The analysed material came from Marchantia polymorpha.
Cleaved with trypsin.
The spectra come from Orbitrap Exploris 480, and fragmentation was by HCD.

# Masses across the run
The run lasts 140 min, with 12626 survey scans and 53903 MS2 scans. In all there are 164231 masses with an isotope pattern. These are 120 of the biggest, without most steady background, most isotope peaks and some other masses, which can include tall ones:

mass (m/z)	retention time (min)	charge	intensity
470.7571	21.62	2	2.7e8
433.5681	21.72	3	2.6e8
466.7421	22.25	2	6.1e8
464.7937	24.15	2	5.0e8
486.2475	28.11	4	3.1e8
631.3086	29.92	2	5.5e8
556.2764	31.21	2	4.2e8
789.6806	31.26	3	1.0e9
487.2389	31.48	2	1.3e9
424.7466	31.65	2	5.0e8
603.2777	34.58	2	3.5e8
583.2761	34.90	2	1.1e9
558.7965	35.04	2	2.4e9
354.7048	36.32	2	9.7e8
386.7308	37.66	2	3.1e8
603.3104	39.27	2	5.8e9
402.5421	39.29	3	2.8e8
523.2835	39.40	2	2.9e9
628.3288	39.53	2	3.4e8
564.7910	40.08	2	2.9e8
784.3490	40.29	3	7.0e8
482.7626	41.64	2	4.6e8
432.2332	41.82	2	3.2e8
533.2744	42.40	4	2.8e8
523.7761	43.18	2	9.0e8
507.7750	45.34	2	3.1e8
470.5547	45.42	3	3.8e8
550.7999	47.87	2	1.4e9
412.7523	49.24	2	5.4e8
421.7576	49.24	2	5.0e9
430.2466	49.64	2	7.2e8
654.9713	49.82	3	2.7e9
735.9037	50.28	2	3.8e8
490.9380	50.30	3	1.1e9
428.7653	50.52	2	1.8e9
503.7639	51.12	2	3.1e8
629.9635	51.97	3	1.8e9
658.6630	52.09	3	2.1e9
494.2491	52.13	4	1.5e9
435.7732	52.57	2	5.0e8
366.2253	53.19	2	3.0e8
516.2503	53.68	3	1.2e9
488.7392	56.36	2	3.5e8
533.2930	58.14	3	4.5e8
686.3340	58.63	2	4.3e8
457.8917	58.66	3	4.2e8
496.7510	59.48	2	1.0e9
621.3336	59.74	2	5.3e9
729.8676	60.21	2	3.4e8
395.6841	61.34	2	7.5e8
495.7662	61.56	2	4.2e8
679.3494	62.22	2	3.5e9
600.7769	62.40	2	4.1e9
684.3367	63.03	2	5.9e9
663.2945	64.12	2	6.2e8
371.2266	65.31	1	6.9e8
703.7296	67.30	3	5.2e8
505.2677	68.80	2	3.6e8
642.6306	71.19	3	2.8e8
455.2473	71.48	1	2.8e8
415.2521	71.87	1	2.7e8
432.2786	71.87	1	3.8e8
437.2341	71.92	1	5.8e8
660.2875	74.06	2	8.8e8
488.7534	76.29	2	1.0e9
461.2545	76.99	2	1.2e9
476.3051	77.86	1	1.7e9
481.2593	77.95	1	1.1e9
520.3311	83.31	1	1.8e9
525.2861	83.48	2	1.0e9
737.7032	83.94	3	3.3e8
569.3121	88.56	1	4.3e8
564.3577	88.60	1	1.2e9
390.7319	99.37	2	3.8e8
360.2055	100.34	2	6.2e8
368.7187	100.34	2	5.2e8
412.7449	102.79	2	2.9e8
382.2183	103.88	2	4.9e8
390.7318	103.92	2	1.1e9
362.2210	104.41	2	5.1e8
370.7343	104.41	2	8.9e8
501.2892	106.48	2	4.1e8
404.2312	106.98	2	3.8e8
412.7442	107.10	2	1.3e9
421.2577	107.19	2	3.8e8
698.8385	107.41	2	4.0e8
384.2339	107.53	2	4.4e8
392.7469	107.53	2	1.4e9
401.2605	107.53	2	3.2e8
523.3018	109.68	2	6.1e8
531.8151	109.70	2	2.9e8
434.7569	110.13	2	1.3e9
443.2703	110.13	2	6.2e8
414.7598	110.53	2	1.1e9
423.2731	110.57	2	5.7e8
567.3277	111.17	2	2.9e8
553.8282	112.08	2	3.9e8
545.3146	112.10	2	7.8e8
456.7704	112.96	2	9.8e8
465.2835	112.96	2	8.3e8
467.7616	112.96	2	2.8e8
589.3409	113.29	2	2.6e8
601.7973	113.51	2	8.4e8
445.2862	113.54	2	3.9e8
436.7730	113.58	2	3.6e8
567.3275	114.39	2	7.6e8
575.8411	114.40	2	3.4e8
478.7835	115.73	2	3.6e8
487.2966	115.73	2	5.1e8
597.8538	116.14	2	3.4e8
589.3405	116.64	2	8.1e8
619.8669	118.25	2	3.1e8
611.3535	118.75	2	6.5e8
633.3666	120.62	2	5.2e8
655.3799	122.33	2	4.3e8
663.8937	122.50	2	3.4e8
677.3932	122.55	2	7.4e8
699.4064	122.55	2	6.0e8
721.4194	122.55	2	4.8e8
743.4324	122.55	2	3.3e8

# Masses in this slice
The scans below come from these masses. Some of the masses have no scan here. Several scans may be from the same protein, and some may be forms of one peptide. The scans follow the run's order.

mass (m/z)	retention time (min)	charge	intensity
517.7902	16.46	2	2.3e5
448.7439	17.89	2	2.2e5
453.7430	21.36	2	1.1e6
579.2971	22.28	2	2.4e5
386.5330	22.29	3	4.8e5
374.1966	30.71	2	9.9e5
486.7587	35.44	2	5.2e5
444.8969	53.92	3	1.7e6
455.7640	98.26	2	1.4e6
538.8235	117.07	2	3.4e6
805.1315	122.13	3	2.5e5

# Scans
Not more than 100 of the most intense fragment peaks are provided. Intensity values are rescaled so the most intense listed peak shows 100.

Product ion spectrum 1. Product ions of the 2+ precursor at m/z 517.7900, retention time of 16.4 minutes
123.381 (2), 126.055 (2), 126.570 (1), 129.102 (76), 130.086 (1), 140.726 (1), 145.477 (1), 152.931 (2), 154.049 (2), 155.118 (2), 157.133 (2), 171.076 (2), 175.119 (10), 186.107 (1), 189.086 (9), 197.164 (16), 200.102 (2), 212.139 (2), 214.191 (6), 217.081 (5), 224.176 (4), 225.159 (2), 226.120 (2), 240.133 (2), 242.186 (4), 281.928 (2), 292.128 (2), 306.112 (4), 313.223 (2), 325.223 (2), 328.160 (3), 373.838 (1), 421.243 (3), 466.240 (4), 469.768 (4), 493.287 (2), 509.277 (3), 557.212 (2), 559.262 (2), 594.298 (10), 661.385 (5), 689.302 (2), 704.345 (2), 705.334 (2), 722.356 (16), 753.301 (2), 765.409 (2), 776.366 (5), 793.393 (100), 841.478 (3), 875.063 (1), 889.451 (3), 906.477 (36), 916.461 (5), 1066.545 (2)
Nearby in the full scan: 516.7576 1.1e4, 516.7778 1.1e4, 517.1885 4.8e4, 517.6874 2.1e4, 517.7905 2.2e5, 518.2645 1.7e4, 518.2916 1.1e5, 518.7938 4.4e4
Assignments:
ion	m/z
y1	175.12
y3	466.24
y4	594.30
y5	722.36
y6	793.39
y7	906.48
b2	242.19
b3	313.22
y5-NH3	705.33
y6-NH3	776.37
y7-NH3	889.45
b2-H2O	224.18
b2-NH3	225.16
b4-H2O^2	212.14
a2	214.19
precursor-NH3^2	509.28
internal-AQ	200.10
internal-QY	292.13
internal-AQQ	328.16
First choice: KIAQQYQR, 0.99

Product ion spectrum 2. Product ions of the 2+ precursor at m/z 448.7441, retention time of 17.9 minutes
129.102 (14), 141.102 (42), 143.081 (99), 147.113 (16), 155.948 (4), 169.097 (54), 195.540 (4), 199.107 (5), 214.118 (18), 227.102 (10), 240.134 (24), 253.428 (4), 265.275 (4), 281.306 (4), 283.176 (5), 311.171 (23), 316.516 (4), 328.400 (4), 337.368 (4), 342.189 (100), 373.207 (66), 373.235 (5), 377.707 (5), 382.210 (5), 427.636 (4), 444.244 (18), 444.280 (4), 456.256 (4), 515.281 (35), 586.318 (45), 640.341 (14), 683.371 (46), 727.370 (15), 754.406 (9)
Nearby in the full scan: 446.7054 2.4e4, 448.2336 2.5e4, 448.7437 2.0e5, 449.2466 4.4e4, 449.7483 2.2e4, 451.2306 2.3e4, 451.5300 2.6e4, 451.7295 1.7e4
Assignments:
ion	m/z
y1	147.11
y3	373.21
y4	444.24
y5	515.28
y6	586.32
y7	683.37
y7^2	342.19
y8	754.41
y8^2	377.71
b2	143.08
b3	214.12
b4	311.17
b5	382.21
y1-H2O	129.10
a4	283.18
internal-AP-CO	141.10
internal-AP	169.10
internal-PE-CO	199.11
internal-PE	227.10
internal-AAP	240.13
First choice: AAAPAAAPEK, 0.99

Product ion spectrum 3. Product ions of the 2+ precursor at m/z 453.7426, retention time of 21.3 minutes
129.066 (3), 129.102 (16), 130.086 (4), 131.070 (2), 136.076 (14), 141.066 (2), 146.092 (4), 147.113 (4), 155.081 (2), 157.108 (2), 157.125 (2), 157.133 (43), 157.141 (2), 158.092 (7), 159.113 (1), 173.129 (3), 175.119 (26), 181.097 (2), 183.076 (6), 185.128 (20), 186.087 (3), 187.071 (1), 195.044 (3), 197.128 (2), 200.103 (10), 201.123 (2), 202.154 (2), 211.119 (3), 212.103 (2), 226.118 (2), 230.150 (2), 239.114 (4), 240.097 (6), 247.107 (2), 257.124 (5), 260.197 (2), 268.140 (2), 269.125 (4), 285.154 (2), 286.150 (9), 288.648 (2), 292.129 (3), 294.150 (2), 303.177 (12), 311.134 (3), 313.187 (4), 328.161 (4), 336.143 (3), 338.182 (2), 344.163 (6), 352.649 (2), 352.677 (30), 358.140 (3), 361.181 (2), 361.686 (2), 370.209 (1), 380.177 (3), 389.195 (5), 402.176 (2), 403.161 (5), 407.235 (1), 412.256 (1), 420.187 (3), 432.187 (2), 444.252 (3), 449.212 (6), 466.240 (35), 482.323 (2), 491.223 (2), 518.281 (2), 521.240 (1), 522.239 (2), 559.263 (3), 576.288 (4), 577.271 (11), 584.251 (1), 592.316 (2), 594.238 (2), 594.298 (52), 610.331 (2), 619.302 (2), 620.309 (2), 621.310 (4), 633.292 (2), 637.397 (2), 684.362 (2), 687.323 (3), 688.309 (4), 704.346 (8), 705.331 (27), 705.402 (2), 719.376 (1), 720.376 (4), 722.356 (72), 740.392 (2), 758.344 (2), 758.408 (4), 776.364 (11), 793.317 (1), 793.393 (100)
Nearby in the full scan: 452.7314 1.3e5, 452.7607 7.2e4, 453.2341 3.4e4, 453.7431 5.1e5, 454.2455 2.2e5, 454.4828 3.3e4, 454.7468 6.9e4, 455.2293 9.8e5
Compared with scan 1, the neutral mass is about 128.09 Da lighter. Shared peaks include scan 1's y1, y3, y4, y5 and y6. Shifted by that mass: scan 1's b3 to 185.13 (b2 here).
Assignments:
ion	m/z
y1	175.12
y2	303.18
y3	466.24
y4	594.30
y5	722.36
y5^2	361.69
y6	793.39
b2	185.13
b3	313.19
y1-H2O	157.11
y1-NH3	158.09
y2-NH3	286.15
y3-NH3	449.21
y4-H2O	576.29
y4-NH3	577.27
y5-NH3	705.33
y6-NH3	776.36
a2	157.13
internal-AQ	200.10
internal-QQ	257.12
internal-QY	292.13
internal-AQQ	328.16
internal-QQY	420.19
internal-AQQY	491.22
Imm-Y	136.08
First choice: IAQQYQR, 0.99

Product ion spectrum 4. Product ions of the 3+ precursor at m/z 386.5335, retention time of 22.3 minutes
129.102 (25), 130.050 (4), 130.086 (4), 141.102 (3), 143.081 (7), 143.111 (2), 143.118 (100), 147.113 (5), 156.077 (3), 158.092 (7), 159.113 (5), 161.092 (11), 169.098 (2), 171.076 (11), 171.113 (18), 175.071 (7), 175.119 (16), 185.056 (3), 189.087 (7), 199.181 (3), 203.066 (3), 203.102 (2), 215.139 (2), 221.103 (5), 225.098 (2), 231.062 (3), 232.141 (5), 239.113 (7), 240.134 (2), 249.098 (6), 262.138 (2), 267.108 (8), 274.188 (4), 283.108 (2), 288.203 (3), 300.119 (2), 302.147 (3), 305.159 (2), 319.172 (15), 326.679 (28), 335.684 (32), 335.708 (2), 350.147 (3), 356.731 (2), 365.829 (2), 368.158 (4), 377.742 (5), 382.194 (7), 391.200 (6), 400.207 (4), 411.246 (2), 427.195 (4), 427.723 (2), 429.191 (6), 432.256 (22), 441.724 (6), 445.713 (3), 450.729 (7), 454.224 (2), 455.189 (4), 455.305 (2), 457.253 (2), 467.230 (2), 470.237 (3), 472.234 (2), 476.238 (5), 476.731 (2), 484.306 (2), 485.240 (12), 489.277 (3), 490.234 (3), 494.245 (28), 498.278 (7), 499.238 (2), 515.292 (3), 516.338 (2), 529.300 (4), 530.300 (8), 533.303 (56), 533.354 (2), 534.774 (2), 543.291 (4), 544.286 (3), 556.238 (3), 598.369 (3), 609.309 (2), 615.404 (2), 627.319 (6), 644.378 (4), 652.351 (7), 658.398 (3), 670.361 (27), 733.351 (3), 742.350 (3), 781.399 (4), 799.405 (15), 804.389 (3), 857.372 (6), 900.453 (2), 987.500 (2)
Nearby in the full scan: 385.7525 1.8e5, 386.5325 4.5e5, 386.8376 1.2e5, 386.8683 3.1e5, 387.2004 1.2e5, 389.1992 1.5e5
Assignments:
ion	m/z
y1	175.12
y2	232.14
y3	319.17
y4	432.26
y5	533.30
y6	670.36
y6^2	335.68
y7	799.41
y7^2	400.21
y8	900.45
y8^2	450.73
y9^2	494.25
b2	171.11
y1-NH3	158.09
y3-NH3	302.15
y5-H2O	515.29
y6-H2O	652.35
y6-H2O^2	326.68
y7-H2O	781.40
y7-H2O^2	391.20
y8-H2O^2	441.72
y9-H2O^2	485.24
y10-H2O^2	534.77
b3-H2O	240.13
a2	143.12
internal-ST-CO	161.09
internal-ST-H2O	171.08
internal-ST	189.09
internal-TL	215.14
internal-HT-H2O	221.10
internal-HT	239.11
internal-EH-H2O	249.10
internal-EH	267.11
internal-TEH-H2O	350.15
internal-TEH	368.16
internal-STEH	455.19
First choice: AVSTEHTLSGR, 0.99
Looks chimeric with: DSVDDESHVR [z=3] - b2 203.07, y2 274.19, y3 411.25, y4 498.28, y5 627.32, y6 742.35, y7 857.37

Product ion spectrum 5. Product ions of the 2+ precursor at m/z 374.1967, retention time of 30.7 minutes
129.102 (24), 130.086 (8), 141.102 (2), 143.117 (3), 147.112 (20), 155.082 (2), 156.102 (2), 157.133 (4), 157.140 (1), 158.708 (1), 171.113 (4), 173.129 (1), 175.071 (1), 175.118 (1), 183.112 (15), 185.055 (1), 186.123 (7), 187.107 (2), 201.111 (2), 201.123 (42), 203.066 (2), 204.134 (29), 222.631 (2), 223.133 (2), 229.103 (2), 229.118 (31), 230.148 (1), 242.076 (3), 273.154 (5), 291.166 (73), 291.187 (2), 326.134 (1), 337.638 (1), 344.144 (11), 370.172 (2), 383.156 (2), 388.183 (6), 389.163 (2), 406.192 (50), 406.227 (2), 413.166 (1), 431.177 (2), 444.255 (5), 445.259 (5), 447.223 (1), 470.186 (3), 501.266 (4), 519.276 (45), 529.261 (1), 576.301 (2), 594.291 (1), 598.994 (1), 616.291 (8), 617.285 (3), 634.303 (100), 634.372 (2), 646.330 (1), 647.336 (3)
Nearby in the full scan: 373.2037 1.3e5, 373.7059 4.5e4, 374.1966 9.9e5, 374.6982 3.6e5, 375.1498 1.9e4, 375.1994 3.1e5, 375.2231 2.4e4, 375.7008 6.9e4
Assignments:
ion	m/z
y1	147.11
y2	204.13
y3	291.17
y4	406.19
y5	519.28
y6	634.30
b2	229.12
y1-H2O	129.10
y1-NH3	130.09
y2-H2O	186.12
y2-NH3	187.11
y3-H2O	273.15
y4-H2O	388.18
y4-NH3	389.16
y5-H2O	501.27
y6-H2O	616.29
a2	201.12
internal-DS-CO	175.07
internal-DS-H2O	185.06
internal-DS	203.07
internal-DID	344.14
internal-DIDS	431.18
First choice: IDIDSGK, 0.99

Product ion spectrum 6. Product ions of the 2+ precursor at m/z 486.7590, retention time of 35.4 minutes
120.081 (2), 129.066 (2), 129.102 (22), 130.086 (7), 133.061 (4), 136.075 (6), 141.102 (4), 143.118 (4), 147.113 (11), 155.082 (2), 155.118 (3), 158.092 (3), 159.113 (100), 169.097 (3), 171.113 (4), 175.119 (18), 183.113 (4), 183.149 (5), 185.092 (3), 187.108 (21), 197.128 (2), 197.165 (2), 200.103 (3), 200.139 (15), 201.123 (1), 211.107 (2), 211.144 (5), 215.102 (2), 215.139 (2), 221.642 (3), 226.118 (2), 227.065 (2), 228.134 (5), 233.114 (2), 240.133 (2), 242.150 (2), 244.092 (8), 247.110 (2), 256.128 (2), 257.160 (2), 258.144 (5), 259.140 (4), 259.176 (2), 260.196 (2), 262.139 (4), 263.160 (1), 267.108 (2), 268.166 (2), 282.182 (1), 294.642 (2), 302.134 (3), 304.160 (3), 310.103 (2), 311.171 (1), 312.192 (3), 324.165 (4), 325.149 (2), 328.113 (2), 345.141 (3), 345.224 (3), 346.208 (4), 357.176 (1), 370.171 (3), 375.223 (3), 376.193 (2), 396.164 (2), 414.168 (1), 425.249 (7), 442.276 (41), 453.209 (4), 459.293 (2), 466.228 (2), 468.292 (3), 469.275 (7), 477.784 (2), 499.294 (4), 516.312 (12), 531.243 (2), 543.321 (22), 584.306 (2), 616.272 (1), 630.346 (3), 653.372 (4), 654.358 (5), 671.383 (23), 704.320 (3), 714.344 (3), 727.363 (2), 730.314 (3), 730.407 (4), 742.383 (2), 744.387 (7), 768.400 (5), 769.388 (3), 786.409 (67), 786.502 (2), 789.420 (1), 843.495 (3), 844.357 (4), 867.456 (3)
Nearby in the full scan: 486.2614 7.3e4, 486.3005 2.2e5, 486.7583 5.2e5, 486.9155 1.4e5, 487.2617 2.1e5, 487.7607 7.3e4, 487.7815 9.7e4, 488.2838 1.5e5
Assignments:
ion	m/z
y1	175.12
y3	345.22
y4	442.28
y4^2	221.64
y5	543.32
y6	671.38
y7	786.41
b2	187.11
b3	302.13
b5	531.24
y1-NH3	158.09
y4-NH3	425.25
y5-H2O^2	263.16
y6-H2O	653.37
y6-NH3	654.36
y7-H2O	768.40
y7-NH3	769.39
b2-H2O	169.10
a2	159.11
internal-GL-CO	143.12
internal-PG	155.08
internal-GL	171.11
internal-VD	215.10
internal-DQ	244.09
internal-TPG	256.13
internal-PGL	268.17
internal-DQT	345.14
First choice: SVDQTPGLR, 0.99

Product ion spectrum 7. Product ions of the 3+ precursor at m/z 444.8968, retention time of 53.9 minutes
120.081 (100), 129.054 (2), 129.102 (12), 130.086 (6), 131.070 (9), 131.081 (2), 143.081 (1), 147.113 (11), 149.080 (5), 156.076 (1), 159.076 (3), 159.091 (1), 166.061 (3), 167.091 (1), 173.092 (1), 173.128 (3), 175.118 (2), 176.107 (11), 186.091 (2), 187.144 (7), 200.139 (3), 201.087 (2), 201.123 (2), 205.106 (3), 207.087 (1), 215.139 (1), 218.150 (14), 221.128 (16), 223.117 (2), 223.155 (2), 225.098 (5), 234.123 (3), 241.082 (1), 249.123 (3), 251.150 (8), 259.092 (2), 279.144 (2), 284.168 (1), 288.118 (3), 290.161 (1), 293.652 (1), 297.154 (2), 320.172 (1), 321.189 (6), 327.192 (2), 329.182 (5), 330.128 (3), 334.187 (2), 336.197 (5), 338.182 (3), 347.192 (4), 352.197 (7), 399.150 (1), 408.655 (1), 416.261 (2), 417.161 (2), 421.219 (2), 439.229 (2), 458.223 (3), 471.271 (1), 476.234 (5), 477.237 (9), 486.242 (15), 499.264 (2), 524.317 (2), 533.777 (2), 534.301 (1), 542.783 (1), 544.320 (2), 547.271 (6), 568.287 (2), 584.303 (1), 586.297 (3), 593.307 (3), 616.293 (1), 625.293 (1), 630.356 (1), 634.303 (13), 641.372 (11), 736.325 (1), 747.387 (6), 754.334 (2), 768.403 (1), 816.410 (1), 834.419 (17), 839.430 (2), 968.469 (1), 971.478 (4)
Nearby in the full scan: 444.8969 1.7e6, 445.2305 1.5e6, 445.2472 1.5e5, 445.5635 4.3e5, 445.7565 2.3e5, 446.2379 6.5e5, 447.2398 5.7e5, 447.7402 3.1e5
Assignments:
ion	m/z
y1	147.11
y2	218.15
y3	347.19
y4	476.23
y5	547.27
y6	634.30
y7	747.39
y8	834.42
y9	971.48
y9^2	486.24
y10^2	542.78
y11^2	593.31
b2	249.12
b4	499.26
b5	586.30
b5^2	293.65
y1-H2O	129.10
y1-NH3	130.09
y2-H2O	200.14
y2-NH3	201.12
y3-H2O	329.18
y4-H2O	458.22
y6-H2O	616.29
y8-H2O	816.41
y9-H2O^2	477.24
y10-H2O^2	533.78
y11-H2O^2	584.30
b5-H2O	568.29
b7-H2O	768.40
a2	221.13
a4	471.27
internal-SA-CO	131.08
internal-SA	159.08
internal-AE-CO	173.09
internal-TL-CO	187.14
internal-AE	201.09
internal-HS-H2O	207.09
internal-TL	215.14
internal-LH-CO	223.16
internal-HS	225.10
internal-EE-H2O	241.08
internal-LH	251.15
internal-EE	259.09
internal-SAE	288.12
internal-LHS-H2O	320.17
internal-AEE	330.13
internal-TLH-H2O	334.19
internal-LHS	338.18
internal-TLH	352.20
internal-SAEE	417.16
internal-TLHS	439.23
Imm-F	120.08
First choice: FTLHSISAEEAK, 0.99

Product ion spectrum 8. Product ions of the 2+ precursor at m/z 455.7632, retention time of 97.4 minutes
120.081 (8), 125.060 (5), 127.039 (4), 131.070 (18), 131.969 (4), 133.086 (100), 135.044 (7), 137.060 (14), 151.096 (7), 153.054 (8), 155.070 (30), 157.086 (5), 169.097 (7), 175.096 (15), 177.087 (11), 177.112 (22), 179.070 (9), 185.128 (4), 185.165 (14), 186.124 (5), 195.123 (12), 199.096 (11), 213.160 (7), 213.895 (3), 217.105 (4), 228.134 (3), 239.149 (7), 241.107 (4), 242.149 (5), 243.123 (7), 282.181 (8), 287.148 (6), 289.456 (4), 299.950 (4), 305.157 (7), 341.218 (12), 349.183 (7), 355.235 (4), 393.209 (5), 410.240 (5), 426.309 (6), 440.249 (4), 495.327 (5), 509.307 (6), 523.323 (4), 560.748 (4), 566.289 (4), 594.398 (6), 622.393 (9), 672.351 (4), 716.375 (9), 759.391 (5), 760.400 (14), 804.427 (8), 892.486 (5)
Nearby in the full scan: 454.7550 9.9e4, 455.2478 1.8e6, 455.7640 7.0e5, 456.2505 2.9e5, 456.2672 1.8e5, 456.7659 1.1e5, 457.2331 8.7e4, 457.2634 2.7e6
Assignments: none
First choice: unidentified

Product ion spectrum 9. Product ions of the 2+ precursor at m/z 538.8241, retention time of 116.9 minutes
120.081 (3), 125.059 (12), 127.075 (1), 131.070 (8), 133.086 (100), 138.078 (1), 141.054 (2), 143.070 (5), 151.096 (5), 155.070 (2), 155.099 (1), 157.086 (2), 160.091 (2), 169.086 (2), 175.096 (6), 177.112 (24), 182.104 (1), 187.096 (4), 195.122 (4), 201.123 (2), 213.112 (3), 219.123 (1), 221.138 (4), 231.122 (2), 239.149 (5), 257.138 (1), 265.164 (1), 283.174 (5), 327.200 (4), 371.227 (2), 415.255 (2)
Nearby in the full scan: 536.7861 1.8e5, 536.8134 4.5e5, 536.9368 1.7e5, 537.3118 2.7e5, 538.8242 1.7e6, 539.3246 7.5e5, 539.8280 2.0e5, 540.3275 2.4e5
Assignments: none
First choice: no confident match

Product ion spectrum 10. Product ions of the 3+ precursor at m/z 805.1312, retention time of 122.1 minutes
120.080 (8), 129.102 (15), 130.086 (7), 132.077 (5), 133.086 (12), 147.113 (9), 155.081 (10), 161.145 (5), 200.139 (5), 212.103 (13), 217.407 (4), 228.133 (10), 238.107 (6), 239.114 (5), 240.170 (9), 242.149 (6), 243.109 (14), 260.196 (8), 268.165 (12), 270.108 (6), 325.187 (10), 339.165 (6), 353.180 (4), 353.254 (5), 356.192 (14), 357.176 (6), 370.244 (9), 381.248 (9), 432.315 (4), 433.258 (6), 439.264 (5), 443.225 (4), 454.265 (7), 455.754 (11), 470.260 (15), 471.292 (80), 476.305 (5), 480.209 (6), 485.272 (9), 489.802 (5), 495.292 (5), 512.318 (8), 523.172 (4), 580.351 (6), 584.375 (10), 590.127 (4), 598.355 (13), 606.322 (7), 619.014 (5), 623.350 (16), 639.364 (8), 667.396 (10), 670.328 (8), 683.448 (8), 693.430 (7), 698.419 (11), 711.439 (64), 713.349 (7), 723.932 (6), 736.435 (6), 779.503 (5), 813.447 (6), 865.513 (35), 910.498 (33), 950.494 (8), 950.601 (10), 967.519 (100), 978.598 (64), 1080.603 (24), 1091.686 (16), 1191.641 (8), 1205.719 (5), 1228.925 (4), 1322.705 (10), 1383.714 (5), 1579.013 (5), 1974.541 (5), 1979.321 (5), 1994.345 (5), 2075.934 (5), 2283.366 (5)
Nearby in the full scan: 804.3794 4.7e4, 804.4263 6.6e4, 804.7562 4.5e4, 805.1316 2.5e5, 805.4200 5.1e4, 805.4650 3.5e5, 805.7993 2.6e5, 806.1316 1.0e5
Assignments:
ion	m/z
y1	147.11
y2	260.20
y4	471.29
y5	584.38
y6	698.42
y7	813.45
y8	910.50
y8^2	455.75
y9	967.52
y10	1080.60
y12	1322.71
b3	370.24
b4	485.27
b5	598.36
b6	711.44
b8	865.51
b8^2	433.26
b9	978.60
b9^2	489.80
b10	1091.69
b11	1205.72
b12^2	667.40
b13^2	723.93
y1-H2O	129.10
y1-NH3	130.09
y4-NH3	454.27
y9-NH3	950.49
y11-NH3	1191.64
b6-H2O	693.43
a6	683.45
a9	950.60
internal-PG	155.08
internal-IN-CO	200.14
internal-PN	212.10
internal-IN	228.13
internal-LQ	242.15
internal-NQ	243.11
internal-LPG	268.17
internal-GPD	270.11
internal-NLP	325.19
internal-INQ	356.19
internal-LQD	357.18
internal-LLPG	381.25
internal-LQDL	470.26
internal-PGIIN	495.29
internal-PGIINQ	623.35
First choice: KLQDLLPGIINQLGPDNLPNLK, 0.99

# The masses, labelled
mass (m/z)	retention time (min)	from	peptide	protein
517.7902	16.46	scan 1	KIAQQYQR	Nascent polypeptide-associated complex subunit beta (A0AAF6AMH8)
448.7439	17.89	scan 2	AAAPAAAPEK	Uncharacterized protein (A0A176VDL0)
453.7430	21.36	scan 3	IAQQYQR	Nascent polypeptide-associated complex subunit beta (A0AAF6AMH8)
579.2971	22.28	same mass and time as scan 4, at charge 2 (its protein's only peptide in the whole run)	AVSTEHTLSGR	RRM domain-containing protein (A0A176W292) (rests on one peptide)
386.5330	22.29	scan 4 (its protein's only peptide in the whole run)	AVSTEHTLSGR	RRM domain-containing protein (A0A176W292) (rests on one peptide)
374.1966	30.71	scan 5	IDIDSGK	40S ribosomal protein S4 (A0A176W437)
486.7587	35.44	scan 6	SVDQTPGLR	Uncharacterized protein (A0A176VDL0)
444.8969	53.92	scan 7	FTLHSISAEEAK	40S ribosomal protein S4 (A0A176W437)
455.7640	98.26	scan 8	unassigned	-
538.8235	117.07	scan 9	unassigned	-
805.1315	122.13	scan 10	KLQDLLPGIINQLGPDNLPNLK	Nascent polypeptide-associated complex subunit beta (A0AAF6AMH8)

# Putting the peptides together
- Scans 1, 3 and 10: 3 peptides of Nascent polypeptide-associated complex subunit beta (Mp_1g07270, A0AAF6AMH8). These scans cover residues 92-121 of its 153 residues.
- Scans 2 and 6: 2 peptides of Uncharacterized protein (AXG93_2899s1030, A0A176VDL0). These scans cover residues 54-63 and 96-104 of its 132 residues.
- Scans 5 and 7: 2 peptides of 40S ribosomal protein S4 (AXG93_2167s1280, A0A176W437). These scans cover residues 109-120 and 162-168 of its 263 residues.